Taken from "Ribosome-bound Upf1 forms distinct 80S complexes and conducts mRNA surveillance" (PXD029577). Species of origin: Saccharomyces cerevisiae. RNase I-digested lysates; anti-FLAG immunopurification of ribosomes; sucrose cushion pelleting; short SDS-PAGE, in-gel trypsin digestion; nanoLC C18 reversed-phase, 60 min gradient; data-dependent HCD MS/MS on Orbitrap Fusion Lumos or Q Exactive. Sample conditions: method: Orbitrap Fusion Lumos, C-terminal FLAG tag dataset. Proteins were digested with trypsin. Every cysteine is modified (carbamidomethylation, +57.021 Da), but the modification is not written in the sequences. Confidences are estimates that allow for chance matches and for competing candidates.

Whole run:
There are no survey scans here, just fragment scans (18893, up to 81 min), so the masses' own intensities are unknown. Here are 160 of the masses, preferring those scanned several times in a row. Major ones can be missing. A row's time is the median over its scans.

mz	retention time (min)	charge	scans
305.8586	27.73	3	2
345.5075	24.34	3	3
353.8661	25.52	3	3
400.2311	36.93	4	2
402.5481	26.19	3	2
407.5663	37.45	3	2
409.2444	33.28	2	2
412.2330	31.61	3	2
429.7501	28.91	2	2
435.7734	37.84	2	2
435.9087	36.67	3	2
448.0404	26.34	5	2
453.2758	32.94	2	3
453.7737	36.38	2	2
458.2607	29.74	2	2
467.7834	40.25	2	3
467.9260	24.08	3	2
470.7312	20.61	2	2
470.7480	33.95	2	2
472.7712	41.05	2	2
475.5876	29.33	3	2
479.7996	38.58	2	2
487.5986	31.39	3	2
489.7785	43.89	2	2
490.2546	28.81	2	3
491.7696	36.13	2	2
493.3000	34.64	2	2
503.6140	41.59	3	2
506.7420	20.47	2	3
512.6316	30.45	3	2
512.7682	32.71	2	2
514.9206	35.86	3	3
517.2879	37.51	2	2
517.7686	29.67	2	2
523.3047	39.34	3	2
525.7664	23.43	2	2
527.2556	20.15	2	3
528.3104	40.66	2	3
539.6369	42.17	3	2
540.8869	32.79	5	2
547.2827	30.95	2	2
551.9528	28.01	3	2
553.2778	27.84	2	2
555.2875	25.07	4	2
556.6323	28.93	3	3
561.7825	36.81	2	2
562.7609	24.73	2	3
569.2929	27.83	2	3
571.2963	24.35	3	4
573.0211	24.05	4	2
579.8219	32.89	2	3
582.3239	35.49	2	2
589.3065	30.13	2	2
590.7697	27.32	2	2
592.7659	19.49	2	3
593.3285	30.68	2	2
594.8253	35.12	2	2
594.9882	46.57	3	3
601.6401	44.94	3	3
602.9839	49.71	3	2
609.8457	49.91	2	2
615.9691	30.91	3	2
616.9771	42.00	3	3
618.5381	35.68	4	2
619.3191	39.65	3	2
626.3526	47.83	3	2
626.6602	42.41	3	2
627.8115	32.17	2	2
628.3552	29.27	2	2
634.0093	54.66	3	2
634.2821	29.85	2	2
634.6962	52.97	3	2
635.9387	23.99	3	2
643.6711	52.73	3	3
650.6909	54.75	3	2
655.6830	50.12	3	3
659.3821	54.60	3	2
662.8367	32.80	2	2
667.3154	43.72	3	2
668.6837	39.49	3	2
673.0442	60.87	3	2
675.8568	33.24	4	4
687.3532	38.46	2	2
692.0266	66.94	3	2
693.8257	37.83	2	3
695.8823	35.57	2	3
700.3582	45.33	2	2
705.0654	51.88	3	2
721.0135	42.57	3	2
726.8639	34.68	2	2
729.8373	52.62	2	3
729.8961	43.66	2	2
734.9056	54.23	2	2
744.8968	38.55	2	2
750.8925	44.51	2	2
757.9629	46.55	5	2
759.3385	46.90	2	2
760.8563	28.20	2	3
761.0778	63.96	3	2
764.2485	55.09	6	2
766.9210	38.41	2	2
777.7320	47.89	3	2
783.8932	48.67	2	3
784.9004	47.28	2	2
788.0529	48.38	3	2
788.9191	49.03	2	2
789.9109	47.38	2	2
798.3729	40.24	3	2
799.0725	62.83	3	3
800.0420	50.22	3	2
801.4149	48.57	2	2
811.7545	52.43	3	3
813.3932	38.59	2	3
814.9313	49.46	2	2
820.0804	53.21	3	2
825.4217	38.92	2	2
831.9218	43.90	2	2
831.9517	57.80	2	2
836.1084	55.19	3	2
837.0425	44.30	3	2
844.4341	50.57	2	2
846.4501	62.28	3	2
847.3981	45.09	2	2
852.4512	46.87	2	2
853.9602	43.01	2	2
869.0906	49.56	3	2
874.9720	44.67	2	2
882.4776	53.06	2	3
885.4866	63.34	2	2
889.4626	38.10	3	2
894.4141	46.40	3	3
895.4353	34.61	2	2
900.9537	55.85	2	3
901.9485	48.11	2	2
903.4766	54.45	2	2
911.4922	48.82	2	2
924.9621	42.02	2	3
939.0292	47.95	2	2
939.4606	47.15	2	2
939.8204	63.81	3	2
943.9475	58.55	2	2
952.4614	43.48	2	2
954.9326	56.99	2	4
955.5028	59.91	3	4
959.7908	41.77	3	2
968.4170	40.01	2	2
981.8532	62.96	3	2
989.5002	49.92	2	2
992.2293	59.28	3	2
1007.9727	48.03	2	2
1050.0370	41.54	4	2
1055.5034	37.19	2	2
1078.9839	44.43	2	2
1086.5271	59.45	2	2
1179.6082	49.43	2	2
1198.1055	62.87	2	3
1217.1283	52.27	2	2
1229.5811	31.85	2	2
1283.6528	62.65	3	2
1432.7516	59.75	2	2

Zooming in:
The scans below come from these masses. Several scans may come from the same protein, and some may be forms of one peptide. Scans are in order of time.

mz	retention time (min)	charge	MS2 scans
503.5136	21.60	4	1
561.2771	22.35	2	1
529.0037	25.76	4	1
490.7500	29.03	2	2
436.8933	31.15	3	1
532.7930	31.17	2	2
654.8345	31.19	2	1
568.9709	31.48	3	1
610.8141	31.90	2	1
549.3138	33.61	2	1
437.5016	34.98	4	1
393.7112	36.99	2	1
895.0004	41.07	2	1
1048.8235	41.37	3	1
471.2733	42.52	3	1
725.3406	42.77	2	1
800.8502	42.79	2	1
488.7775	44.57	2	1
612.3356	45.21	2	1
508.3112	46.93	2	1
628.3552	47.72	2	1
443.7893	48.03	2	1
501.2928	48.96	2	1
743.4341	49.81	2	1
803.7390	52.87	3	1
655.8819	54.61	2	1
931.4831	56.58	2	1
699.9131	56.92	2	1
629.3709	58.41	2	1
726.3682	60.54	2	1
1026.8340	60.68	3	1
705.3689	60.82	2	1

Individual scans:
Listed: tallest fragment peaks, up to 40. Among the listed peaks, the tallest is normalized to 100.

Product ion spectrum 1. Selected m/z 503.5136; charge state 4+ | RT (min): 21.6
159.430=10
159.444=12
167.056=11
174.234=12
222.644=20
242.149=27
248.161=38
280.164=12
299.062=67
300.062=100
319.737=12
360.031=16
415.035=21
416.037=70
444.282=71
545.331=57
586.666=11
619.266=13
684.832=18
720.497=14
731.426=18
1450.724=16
Likeliest peptide: LQEELHKDASESVTPVTK, strong, 90%
Matched peaks: y2 (248.161), y4 (444.282), y4(2+) (222.644), y5 (545.331), y7 (731.426), b2 (242.149)

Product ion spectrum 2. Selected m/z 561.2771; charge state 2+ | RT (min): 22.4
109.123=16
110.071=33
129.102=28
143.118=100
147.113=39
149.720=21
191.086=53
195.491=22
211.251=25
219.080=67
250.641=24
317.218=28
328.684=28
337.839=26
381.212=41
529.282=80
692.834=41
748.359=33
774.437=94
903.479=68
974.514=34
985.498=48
Likeliest peptide: M(ox)AETIQDAVK, very strong, 99%
Matched peaks: y1 (147.113), y3 (317.218), y7 (774.437), y8 (903.479), y9 (974.514), b2 (219.080), y1-H2O (129.102), y6-NH3(2+) (328.684), a2 (191.086), p-CH4SO(2+) (529.282)

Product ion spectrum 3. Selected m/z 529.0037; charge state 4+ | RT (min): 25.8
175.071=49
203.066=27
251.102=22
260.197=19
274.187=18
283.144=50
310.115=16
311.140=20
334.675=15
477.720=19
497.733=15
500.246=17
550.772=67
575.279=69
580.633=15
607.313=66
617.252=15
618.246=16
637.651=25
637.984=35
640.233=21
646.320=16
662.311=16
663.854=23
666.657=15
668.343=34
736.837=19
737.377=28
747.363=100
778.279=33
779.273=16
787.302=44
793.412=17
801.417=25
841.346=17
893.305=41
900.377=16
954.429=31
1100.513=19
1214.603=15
Likeliest peptide: DSDGHQFIITSDRDEHIK, very strong, 99%
Matched peaks: y2 (260.197), y8(2+) (500.246), y9(2+) (550.772), y10(2+) (607.313), y11(2+) (663.854), y13(2+) (801.417), y16(3+) (637.651), y17(3+) (666.657), b2 (203.066), b6 (640.233), b7 (787.302), b8 (900.377), b13(2+) (736.837), a2 (175.071), int(DGH) (310.115), y16(3+)+i (637.984)

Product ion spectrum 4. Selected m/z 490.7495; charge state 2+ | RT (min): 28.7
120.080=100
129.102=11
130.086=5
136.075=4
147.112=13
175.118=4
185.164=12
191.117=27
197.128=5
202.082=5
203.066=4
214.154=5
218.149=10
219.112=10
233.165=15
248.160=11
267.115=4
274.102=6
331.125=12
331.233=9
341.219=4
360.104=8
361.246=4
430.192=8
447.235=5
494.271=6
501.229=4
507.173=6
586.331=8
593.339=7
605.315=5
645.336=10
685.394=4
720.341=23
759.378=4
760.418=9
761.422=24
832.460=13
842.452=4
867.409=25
Likeliest peptide: IFDDEITK, very strong, 99%
Matched peaks: y1 (147.112), y2 (248.160), y3 (361.246), y5 (605.315), y6 (720.341), y7 (867.409), y1-H2O (129.102), y1-NH3 (130.086), a2 (233.165), int(DDE) (360.104), int(FDDE) (507.173), imm. F (120.080)

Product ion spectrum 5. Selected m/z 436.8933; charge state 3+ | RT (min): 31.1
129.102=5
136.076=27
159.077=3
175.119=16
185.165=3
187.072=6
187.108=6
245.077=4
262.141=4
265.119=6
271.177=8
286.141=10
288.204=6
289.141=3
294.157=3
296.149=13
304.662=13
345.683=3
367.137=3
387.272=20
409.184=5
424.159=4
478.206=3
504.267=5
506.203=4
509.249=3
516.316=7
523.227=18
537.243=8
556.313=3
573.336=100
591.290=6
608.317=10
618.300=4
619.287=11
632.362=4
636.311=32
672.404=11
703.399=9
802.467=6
Likeliest peptide: YEDVVAKLEDK, strong, 90%
Matched peaks: y2 (262.141), y4 (504.267), y5 (632.362), y6 (703.399), y7 (802.467), y1-H2O (129.102), a2 (265.119), imm. Y (136.076)

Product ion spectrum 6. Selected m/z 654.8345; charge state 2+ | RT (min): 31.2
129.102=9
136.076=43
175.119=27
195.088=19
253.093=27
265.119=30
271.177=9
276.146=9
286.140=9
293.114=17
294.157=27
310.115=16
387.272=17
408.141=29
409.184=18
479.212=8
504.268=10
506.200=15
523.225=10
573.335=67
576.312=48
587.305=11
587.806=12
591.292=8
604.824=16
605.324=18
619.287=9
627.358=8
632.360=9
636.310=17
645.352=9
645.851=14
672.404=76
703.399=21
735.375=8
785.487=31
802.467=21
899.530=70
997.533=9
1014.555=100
Same neutral mass as scan 5, at another charge and at about the same time. Shared peaks include scan 5's y4, y5, y6 and y7.
Likeliest peptide: YEDVVAKLEDK, very strong, 99%
Matched peaks: y4 (504.268), y5 (632.360), y6 (703.399), y7 (802.467), b2 (293.114), b3 (408.141), y1-H2O (129.102), a2 (265.119), imm. Y (136.076)

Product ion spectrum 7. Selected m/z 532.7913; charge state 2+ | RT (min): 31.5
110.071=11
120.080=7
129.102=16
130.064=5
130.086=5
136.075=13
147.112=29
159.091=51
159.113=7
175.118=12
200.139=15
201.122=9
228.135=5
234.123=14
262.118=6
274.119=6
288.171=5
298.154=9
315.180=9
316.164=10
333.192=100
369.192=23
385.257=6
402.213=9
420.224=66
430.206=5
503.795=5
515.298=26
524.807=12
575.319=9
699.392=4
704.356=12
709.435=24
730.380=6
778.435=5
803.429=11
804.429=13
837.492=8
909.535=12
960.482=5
Likeliest peptide: KVDFLEWK, strong, 90%
Matched peaks: y1 (147.112), y2 (333.192), y4 (575.319), y1-H2O (129.102), y1-NH3 (130.086), y2-H2O (315.180), y2-NH3 (316.164), imm. F (120.080), imm. W (159.091)

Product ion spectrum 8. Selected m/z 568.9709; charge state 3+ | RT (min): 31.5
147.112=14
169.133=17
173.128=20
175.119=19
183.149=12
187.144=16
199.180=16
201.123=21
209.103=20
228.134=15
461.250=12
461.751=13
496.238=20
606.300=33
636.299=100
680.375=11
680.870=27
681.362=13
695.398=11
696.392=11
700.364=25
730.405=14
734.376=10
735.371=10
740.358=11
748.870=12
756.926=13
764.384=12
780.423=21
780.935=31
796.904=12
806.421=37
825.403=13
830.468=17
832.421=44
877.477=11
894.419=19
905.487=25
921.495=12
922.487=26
Likeliest peptide: ISDLENKVTVSAICR, strong, 90%
Matched peaks: y1 (175.119), y5 (606.300), y7 (806.421), y8 (905.487), b2 (201.123), a2 (173.128)

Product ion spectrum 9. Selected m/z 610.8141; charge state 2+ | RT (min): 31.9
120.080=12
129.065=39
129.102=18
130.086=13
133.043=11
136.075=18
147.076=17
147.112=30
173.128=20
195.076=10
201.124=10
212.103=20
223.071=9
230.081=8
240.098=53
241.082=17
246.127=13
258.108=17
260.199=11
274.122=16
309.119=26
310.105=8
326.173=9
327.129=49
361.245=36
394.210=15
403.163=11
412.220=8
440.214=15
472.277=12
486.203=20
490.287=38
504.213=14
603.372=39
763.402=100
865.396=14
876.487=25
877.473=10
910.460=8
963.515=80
Likeliest peptide: EQSLCIETIK, very strong, 99%
Matched peaks: y1 (147.112), y2 (260.199), y3 (361.245), y4 (490.287), y5 (603.372), y6 (763.402), y7 (876.487), y8 (963.515), b2 (258.108), y1-H2O (129.102), y1-NH3 (130.086), y4-H2O (472.277), b2-H2O (240.098), b2-NH3 (241.082), b3-H2O (327.129), b4-H2O (440.214), int(SL-CO) (173.128), int(SL) (201.124), int(LC-CO) (246.127), int(LC) (274.122), int(CIE) (403.163), int(CIET) (504.213), imm. C(cam) (133.043)

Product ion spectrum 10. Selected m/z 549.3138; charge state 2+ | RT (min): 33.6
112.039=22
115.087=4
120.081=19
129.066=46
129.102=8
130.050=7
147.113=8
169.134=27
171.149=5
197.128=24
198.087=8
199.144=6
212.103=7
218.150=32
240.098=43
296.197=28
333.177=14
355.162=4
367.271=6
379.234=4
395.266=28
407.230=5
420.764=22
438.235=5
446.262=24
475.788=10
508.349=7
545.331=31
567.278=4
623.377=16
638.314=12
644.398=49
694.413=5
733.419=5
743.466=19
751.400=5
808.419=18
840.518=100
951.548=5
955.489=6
Likeliest peptide: (ac)-SQPVVVIDAK, very strong, 99%
Matched peaks: y1 (147.113), y2 (218.150), y3 (333.177), y4 (446.262), y5 (545.331), y6 (644.398), y7 (743.466), y8 (840.518), y8(2+) (420.764), b1 (130.050), b3 (355.162), y1-H2O (129.102), y9-NH3 (951.548), y9-H2O(2+) (475.788), b2-H2O (240.098), int(PV-CO) (169.134), int(VV-CO) (171.149), int(PV) (197.128), int(VV) (199.144), int(PVV) (296.197), int(PVVV) (395.266), int(PVVVI) (508.349), int(PVVVID) (623.377)

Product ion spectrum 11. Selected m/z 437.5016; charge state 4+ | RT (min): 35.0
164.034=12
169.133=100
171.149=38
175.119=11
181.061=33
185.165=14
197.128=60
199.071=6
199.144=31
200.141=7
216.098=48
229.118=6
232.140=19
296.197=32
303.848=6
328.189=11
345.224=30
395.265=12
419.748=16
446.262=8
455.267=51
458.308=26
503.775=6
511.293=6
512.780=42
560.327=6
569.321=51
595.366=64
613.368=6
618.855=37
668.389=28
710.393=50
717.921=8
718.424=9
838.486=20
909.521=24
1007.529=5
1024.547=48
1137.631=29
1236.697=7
Likeliest peptide: SQPVVVIDAKDHLLGR, very strong, 99%
Matched peaks: y1 (175.119), y2 (232.140), y3 (345.224), y4 (458.308), y5 (595.366), y6 (710.393), y7 (838.486), y7(2+) (419.748), y8(2+) (455.267), y8(3+) (303.848), y9 (1024.547), y9(2+) (512.780), y10 (1137.631), y10(2+) (569.321), y11 (1236.697), y11(2+) (618.855), y12(2+) (668.389), y13(2+) (717.921), b2 (216.098), y8-H2O(2+) (446.262), y9-NH3 (1007.529), y9-H2O(2+) (503.775), b2-NH3 (199.071), int(PV-CO) (169.133), int(VV-CO) (171.149), int(PV) (197.128), int(VV) (199.144), int(AK) (200.141), int(ID) (229.118), int(PVV) (296.197), int(VID) (328.189), int(PVVV) (395.265), y13(2+)+i (718.424)

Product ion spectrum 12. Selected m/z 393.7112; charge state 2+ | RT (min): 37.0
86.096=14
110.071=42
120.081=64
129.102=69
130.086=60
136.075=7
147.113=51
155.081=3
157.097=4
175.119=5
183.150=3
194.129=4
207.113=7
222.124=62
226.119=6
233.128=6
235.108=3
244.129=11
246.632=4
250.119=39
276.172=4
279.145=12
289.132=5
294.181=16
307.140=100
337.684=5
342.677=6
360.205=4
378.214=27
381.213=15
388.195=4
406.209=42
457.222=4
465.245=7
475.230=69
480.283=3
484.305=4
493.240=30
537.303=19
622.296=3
Likeliest peptide: PNPPSFK, strong, 85%; anything else, very weak, 15%
Matched peaks: y1 (147.113), y2 (294.181), y3 (381.213), b4 (406.209), b5 (493.240), y1-H2O (129.102), y1-NH3 (130.086), y2-H2O (276.172), b4-H2O (388.195), b5-H2O (475.230), b6-H2O (622.296), a4 (378.214), a5 (465.245), int(SF-CO) (207.113), int(SF) (235.108), imm. F (120.081)

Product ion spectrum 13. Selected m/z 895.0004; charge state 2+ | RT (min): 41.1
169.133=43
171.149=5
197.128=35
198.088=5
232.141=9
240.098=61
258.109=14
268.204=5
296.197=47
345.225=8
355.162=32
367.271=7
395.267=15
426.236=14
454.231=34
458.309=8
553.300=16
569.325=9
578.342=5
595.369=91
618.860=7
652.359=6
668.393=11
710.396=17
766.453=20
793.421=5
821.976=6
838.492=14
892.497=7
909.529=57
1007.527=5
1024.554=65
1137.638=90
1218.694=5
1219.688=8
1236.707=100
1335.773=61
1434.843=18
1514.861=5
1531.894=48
Against scan 11, the neutral mass is about 42.01 Da heavier. Shared peaks include that scan's y6, y7, y9, y10, y10(2+), y11, y11(2+) and y12(2+). Moved by the same mass: that scan's b2 to 258.109.
Likeliest peptide: (ac)-SQPVVVIDAKDHLLGR, very strong, 99%
Matched peaks: y2 (232.141), y3 (345.225), y4 (458.309), y5 (595.369), y6 (710.396), y7 (838.492), y8 (909.529), y9 (1024.554), y10 (1137.638), y10(2+) (569.325), y11 (1236.707), y11(2+) (618.860), y12 (1335.773), y12(2+) (668.393), y13 (1434.843), y14 (1531.894), y14(2+) (766.453), b2 (258.109), b3 (355.162), b4 (454.231), b5 (553.300), y5-NH3 (578.342), y8-NH3 (892.497), y9-NH3 (1007.527), y11-H2O (1218.694), y11-NH3 (1219.688), y14-NH3 (1514.861), y15-NH3(2+) (821.976), b2-H2O (240.098), a4 (426.236), int(PV-CO) (169.133), int(PV) (197.128), int(PVV) (296.197), int(PVVV) (395.267)

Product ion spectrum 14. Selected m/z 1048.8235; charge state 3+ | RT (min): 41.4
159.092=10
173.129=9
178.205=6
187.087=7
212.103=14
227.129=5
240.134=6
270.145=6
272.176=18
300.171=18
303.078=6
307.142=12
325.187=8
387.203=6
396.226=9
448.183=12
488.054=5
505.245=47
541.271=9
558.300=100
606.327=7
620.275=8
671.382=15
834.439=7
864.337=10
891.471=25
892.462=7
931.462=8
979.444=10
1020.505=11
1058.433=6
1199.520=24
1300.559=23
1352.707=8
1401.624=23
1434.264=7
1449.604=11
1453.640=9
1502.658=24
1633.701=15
Likeliest peptide: IWSLDGSSLNNPNIALNNNDKDEDPTCK, strong, 90%
Matched peaks: y2 (307.142), y4 (505.245), y5 (620.275), y7 (864.337), y12 (1449.604), y14 (1633.701), y17(2+) (979.444), b2 (300.171), b3 (387.203), a2 (272.176), int(PNI) (325.187), int(PNIA) (396.226), imm. W (159.092)

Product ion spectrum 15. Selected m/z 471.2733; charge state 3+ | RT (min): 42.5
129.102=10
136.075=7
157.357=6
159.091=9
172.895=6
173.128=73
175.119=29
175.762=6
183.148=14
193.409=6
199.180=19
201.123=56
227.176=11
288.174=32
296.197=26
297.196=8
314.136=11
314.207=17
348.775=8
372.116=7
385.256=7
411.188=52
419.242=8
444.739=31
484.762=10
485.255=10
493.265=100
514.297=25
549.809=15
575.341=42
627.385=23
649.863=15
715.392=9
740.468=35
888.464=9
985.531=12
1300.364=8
Likeliest peptide: LSLLPPTDPFRR, very strong, 99%
Matched peaks: y1 (175.119), y4 (575.341), y4(2+) (288.174), y7 (888.464), y7(2+) (444.739), y8 (985.531), y8(2+) (493.265), y9(2+) (549.809), y11(2+) (649.863), b2 (201.123), b3 (314.207), b3-H2O (296.197), a2 (173.128), int(LL-CO) (199.180), int(LL) (227.176), int(PTD) (314.136), int(PPTD) (411.188)

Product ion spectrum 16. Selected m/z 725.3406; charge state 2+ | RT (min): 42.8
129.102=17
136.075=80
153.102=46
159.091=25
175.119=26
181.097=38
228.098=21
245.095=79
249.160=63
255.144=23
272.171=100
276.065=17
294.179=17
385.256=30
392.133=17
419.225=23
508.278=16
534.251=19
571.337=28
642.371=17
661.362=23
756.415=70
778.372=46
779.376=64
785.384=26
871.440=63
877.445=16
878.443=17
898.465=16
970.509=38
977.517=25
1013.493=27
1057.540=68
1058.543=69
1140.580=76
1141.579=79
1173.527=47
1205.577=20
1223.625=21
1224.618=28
Likeliest peptide: LYCDINYDVFK, very strong, 99%
Matched peaks: y2 (294.179), y4 (508.278), y6 (785.384), y7 (898.465), y8 (1013.493), y9 (1173.527), y1-H2O (129.102), a2 (249.160), imm. Y (136.075)

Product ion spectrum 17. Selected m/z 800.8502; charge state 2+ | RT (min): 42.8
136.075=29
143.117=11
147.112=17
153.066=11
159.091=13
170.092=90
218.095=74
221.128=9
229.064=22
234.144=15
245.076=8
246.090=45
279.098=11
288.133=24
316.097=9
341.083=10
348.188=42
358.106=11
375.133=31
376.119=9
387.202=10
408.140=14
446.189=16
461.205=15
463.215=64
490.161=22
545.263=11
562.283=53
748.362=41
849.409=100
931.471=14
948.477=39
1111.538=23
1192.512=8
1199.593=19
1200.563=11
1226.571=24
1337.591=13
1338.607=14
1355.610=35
Likeliest peptide: NMEDYVTWVDNSK, very strong, 99%
Matched peaks: y1 (147.112), y2 (234.144), y3 (348.188), y4 (463.215), y5 (562.283), y6 (748.362), y7 (849.409), y8 (948.477), y9 (1111.538), y10 (1226.571), y11 (1355.610), b2 (246.090), b3 (375.133), b4 (490.161), y4-NH3 (446.189), y11-H2O (1337.591), b2-NH3 (229.064), b3-NH3 (358.106), a2 (218.095), int(ED) (245.076), int(DY) (279.098), int(TW) (288.133), int(MED) (376.119), int(VTW) (387.202), int(EDY) (408.140), imm. Y (136.075), imm. W (159.091)

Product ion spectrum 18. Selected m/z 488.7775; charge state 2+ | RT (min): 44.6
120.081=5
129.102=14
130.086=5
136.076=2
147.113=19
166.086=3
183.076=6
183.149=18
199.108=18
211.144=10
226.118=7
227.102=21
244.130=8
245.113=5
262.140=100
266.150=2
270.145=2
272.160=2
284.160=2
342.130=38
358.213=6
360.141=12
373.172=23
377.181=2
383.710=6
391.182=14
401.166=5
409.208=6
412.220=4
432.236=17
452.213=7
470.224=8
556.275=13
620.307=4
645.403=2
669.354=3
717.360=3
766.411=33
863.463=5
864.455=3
Likeliest peptide: LPPIFFDK, very strong, 99%
Matched peaks: y1 (147.113), y2 (262.140), y3 (409.208), y4 (556.275), y5 (669.354), y6 (766.411), y6(2+) (383.710), y7 (863.463), y7(2+) (432.236), b2 (211.144), y1-H2O (129.102), y1-NH3 (130.086), y2-H2O (244.130), y2-NH3 (245.113), a2 (183.149), int(PIF) (358.213), int(PIFFD) (620.307), int(PPIFFD) (717.360), imm. F (120.081)

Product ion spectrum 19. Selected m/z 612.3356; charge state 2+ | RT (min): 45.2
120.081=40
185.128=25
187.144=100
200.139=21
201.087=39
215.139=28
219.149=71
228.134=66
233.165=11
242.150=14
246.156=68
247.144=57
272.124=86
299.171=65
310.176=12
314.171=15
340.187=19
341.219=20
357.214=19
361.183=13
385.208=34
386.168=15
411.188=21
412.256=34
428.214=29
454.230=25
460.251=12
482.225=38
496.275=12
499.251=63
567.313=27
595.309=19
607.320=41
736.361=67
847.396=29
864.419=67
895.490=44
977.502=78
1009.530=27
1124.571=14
Likeliest peptide: TLNPDLFLYK, strong, 90%
Matched peaks: y2 (310.176), y7 (895.490), y8 (1009.530), b2 (215.139), y8-H2O(2+) (496.275), a2 (187.144), imm. F (120.081)

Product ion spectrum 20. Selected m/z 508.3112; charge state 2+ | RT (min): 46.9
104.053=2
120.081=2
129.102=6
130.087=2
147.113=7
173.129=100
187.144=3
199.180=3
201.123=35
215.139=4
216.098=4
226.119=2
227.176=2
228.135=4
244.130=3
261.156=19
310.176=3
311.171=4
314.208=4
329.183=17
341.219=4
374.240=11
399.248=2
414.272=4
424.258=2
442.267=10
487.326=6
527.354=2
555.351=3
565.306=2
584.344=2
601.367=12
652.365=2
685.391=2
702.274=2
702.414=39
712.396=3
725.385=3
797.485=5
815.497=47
Likeliest peptide: SLLTNLLNK, very strong, 99%
Matched peaks: y1 (147.113), y2 (261.156), y3 (374.240), y4 (487.326), y5 (601.367), y6 (702.414), y7 (815.497), b2 (201.123), b3 (314.208), y1-H2O (129.102), y1-NH3 (130.087), y2-NH3 (244.130), y5-NH3 (584.344), y6-NH3 (685.391), y7-H2O (797.485), y7-H2O(2+) (399.248), a2 (173.129), int(LT-CO) (187.144), int(LL-CO) (199.180), int(LT) (215.139), int(TN) (216.098), int(LL) (227.176), int(NL) (228.135), int(LTN-H2O) (311.171), int(LTN) (329.183), int(NLL) (341.219), int(LLTN) (442.267)

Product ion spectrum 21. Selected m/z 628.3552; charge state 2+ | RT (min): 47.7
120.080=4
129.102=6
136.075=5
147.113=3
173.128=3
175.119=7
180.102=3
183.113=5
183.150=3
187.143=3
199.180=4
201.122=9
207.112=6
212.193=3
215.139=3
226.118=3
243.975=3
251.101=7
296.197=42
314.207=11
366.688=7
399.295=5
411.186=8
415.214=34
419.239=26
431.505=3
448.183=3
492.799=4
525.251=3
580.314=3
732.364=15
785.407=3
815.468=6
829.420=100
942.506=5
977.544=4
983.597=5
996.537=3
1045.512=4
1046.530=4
Against scan 15, this peptide measures about 156.10 Da lighter. Recurring here: that scan's b2, b3 and y1. Moved by the same mass, divided by the ion's charge: scan 15's y4 to 419.239 (y3 here), y7 to 732.364 (y6 here), y7(2+) to 366.688 (y6(2+) here), y8 to 829.420 (y7 here), y8(2+) to 415.214 (y7(2+) here).
Likeliest peptide: LSLLPPTDPFR, very strong, 99%
Matched peaks: y1 (175.119), y3 (419.239), y6 (732.364), y6(2+) (366.688), y7 (829.420), y7(2+) (415.214), y8 (942.506), b2 (201.122), b3 (314.207), b2-H2O (183.113), b3-H2O (296.197), a2 (173.128), int(PPTD) (411.186), imm. F (120.080)

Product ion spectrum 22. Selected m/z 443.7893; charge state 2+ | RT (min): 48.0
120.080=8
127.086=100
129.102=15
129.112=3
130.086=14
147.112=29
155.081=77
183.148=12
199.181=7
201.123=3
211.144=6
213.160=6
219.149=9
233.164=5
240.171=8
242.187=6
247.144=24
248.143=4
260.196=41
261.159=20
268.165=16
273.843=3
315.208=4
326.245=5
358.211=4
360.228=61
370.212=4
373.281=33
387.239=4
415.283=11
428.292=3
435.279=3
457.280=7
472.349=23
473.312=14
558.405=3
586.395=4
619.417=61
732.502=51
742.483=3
Likeliest peptide: GPLFVLLK, strong, 90%
Matched peaks: y1 (147.112), y2 (260.196), y3 (373.281), y4 (472.349), y5 (619.417), y6 (732.502), y7(2+) (415.283), b2 (155.081), b3 (268.165), y1-H2O (129.102), y1-NH3 (130.086), y2-H2O (242.187), a2 (127.086), a3 (240.171), p-NH3(2+) (435.279), int(PL-CO) (183.148), int(PL) (211.144), int(VL) (213.160), int(FV-CO) (219.149), int(LF-CO) (233.164), int(FV) (247.144), int(LF) (261.159), int(VLL) (326.245), int(PLF) (358.211), int(LFV) (360.228), int(PLFV) (457.280), int(LFVL) (473.312), imm. F (120.080)

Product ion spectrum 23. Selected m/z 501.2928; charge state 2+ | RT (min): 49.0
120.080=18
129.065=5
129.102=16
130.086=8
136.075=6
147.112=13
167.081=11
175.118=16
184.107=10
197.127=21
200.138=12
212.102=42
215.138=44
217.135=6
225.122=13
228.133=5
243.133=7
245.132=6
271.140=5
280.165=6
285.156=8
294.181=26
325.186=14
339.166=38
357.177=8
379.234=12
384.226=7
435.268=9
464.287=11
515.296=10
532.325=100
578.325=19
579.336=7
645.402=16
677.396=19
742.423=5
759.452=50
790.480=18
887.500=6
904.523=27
Likeliest peptide: EINLPFLR, very strong, 99%
Matched peaks: y1 (175.118), y3 (435.268), y4 (532.325), y5 (645.402), y6 (759.452), b2 (243.133), b3 (357.177), y4-NH3 (515.296), y6-NH3 (742.423), b2-H2O (225.122), b3-H2O (339.166), a2 (215.138), int(IN-CO) (200.138), int(IN) (228.133), int(NLP) (325.186), imm. F (120.080)

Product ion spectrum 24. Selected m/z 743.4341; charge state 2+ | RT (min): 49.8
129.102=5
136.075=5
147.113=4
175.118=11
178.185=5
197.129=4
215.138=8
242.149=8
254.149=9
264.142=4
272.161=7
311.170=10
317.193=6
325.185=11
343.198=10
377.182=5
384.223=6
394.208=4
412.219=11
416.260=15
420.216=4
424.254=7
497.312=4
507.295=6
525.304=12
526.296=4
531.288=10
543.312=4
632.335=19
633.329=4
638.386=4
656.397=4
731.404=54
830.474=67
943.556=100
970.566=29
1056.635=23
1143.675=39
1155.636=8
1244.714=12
Likeliest peptide: AGLTSILVVTDVAAR, very strong, 99%
Matched peaks: y1 (175.118), y3 (317.193), y4 (416.260), y5 (531.288), y6 (632.335), y7 (731.404), y8 (830.474), y9 (943.556), y10 (1056.635), y11 (1143.675), y12 (1244.714), b3 (242.149), b4 (343.198), b6 (543.312), b7 (656.397), b4-H2O (325.185), b5-H2O (412.219), b6-H2O (525.304), b7-H2O (638.386), int(LT-H2O) (197.129), int(LT) (215.138), int(GLT-H2O) (254.149), int(GLT) (272.161)

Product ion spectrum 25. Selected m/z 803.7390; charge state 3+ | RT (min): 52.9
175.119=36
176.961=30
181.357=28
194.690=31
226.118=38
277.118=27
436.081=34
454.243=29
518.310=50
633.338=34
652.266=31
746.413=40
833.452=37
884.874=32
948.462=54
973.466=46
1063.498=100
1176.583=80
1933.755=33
Likeliest peptide: (ac)-M(ox)NKEELLGFLLDDSIDSQKR, strong, 90%
Matched peaks: y1 (175.119), y4 (518.310), y5 (633.338), y6 (746.413), y7 (833.452), y8 (948.462), y9 (1063.498), y10 (1176.583), b8 (973.466)

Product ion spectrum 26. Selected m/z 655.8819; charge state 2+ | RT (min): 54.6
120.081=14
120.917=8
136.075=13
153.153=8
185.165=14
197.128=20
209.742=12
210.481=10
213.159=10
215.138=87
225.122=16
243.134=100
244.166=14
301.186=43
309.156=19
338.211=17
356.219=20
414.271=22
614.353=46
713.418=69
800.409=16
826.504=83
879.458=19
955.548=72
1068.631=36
Likeliest peptide: ELLELVEALGPK, very strong, 99%
Matched peaks: y2 (244.166), y3 (301.186), y4 (414.271), y6 (614.353), y7 (713.418), y8 (826.504), y9 (955.548), y10 (1068.631), b2 (243.134), b3 (356.219), b2-H2O (225.122), b3-H2O (338.211), a2 (215.138), int(LV-CO) (185.165), int(LV) (213.159)

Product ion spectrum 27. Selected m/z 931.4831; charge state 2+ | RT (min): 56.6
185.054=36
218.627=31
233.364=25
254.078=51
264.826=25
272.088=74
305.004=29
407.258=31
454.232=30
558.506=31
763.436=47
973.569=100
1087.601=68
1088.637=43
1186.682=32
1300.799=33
Likeliest peptide: DSSVTADVNPIENILFK, strong, 90%
Matched peaks: y3 (407.258), y6 (763.436), y8 (973.569), y9 (1087.601), y10 (1186.682), b2-H2O (185.054), b3-H2O (272.088), int(NPIE) (454.232)

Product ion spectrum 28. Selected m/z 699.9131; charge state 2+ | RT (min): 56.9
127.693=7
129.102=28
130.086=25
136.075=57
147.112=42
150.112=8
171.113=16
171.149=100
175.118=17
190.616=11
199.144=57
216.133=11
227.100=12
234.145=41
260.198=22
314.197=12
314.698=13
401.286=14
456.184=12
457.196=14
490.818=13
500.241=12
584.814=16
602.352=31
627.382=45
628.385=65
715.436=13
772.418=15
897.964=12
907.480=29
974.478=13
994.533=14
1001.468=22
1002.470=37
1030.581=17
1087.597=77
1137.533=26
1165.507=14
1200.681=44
Likeliest peptide: VVLGSDLLNDILK, very strong, 99%
Matched peaks: y1 (147.112), y2 (260.198), y5 (602.352), y6 (715.436), y9 (1030.581), y10 (1087.597), y11 (1200.681), b2 (199.144), y1-H2O (129.102), y1-NH3 (130.086), a2 (171.149), int(LG) (171.113)

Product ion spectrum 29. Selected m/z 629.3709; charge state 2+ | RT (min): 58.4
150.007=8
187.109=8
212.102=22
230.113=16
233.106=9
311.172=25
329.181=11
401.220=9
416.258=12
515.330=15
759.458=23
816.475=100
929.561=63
Likeliest peptide: AASVIGMLVALGR, very strong, 99%
Matched peaks: y4 (416.258), y5 (515.330), y7 (759.458), y8 (816.475), y9 (929.561), b3 (230.113), b4 (329.181), b3-H2O (212.102), b4-H2O (311.172), int(SV) (187.109), int(VIGM) (401.220)

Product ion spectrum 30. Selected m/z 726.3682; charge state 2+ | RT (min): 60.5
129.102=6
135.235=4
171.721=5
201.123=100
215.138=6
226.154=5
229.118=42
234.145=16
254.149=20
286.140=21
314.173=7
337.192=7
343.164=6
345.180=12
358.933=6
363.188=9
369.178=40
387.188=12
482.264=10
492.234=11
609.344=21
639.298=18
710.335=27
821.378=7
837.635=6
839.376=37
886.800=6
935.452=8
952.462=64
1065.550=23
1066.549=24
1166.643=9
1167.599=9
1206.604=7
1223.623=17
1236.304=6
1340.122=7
Likeliest peptide: not identified

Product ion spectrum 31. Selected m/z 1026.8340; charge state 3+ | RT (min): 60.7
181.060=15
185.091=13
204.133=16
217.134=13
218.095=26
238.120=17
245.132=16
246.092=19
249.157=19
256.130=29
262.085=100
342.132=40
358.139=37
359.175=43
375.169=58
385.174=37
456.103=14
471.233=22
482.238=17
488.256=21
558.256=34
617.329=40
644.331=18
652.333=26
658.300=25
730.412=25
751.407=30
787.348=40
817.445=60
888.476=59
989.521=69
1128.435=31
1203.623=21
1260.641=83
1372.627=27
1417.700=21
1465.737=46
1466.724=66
Likeliest peptide: ATTEPSAEPDEPFIGYLGDVTASINQDIK, strong, 90%
Matched peaks: y5 (617.329), y6 (730.412), y7 (817.445), y8 (888.476), y9 (989.521), y11 (1203.623), y12 (1260.641), b7 (658.300), b8 (787.348), b3-H2O (256.130), b4-H2O (385.174), int(EPD) (342.132)

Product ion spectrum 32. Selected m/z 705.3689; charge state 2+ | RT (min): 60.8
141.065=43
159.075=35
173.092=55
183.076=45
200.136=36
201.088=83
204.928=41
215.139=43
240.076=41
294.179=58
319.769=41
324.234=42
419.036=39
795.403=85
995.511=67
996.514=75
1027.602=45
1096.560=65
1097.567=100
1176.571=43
Likeliest peptide: EAITSLWDSIFK, strong, 90%
Matched peaks: y2 (294.179), y6 (795.403), y8 (995.511), y9 (1096.560), b2 (201.088), b2-H2O (183.076), a2 (173.092), int(IT) (215.139), y8+i (996.514)

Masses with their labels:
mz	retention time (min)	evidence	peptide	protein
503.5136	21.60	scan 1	LQEELHKDASESVTPVTK	CDS1
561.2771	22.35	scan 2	M(ox)AETIQDAVK	IMP3
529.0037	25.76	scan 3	DSDGHQFIITSDRDEHIK	TRM82
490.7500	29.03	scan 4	IFDDEITK	PIM1
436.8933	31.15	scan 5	YEDVVAKLEDK	RPL16B
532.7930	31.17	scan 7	KVDFLEWK	IMP3
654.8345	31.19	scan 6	YEDVVAKLEDK	RPL16B
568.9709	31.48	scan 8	ISDLENKVTVSAICR	IMP3
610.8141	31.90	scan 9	EQSLCIETIK	BEM4
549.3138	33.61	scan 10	(ac)-SQPVVVIDAK	RPL16B
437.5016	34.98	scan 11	SQPVVVIDAKDHLLGR	RPL16B
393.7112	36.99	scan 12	PNPPSFK	NEO1
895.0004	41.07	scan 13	(ac)-SQPVVVIDAKDHLLGR	RPL16B
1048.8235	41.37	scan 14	IWSLDGSSLNNPNIALNNNDKDEDPTCK	TAF5
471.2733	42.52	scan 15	LSLLPPTDPFRR	IMP3
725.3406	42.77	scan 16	LYCDINYDVFK	KRE2
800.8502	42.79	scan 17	NMEDYVTWVDNSK	IMP3
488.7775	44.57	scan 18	LPPIFFDK	CDS1
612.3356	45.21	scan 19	TLNPDLFLYK	RPC82
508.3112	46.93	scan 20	SLLTNLLNK	BEM4
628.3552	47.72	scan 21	LSLLPPTDPFR	IMP3
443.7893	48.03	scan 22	GPLFVLLK	BEM4
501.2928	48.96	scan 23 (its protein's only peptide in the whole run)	EINLPFLR	OCA6 (rests on one peptide)
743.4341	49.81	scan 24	AGLTSILVVTDVAAR	DBP10
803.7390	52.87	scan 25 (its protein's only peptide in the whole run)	(ac)-M(ox)NKEELLGFLLDDSIDSQKR	YKL023W (rests on one peptide)
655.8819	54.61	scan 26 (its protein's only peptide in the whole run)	ELLELVEALGPK	URA3 (rests on one peptide)
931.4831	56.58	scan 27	DSSVTADVNPIENILFK	BEM4
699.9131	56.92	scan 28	VVLGSDLLNDILK	BEM4
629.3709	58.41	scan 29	AASVIGMLVALGR	RPC82
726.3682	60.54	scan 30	no label	-
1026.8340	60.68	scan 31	ATTEPSAEPDEPFIGYLGDVTASINQDIK	TAF5
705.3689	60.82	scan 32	EAITSLWDSIFK	BEM4

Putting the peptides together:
- Scans 1 and 18: 2 peptides of Phosphatidate cytidylyltransferase (CDS1, P38221). These scans cover residues 31-48 and 310-317 of its 457 residues.
- Scans 2, 7, 8, 15, 17 and 21: 6 peptides of U3 small nucleolar ribonucleoprotein protein IMP3 (IMP3, P32899). These scans cover residues 15-22, 61-72, 94-108, 120-129 and 153-165 of its 183 residues.
- Scans 5, 6, 10, 11 and 13: 3 peptides of Large ribosomal subunit protein uL13B (RPL16B, P26785). These scans cover residues 2-17 and 148-158 of its 198 residues.
- Scans 9, 20, 22, 27, 28 and 32: 6 peptides of GTPase-GDP dissociation stimulator BEM4 (BEM4, P39011). These scans cover residues 174-181, 194-206, 353-362, 458-466, 515-526 and 554-570 of its 633 residues.
- Scans 14 and 31: 2 peptides of SAGA complex/transcription factor TFIID complex subunit TAF5 (TAF5, P38129). These scans cover residues 492-519 and 726-754 of its 798 residues.
- Scans 19 and 29: 2 peptides of DNA-directed RNA polymerase III subunit RPC3 (RPC82, P32349). These scans cover residues 41-50 and 61-73 of its 654 residues.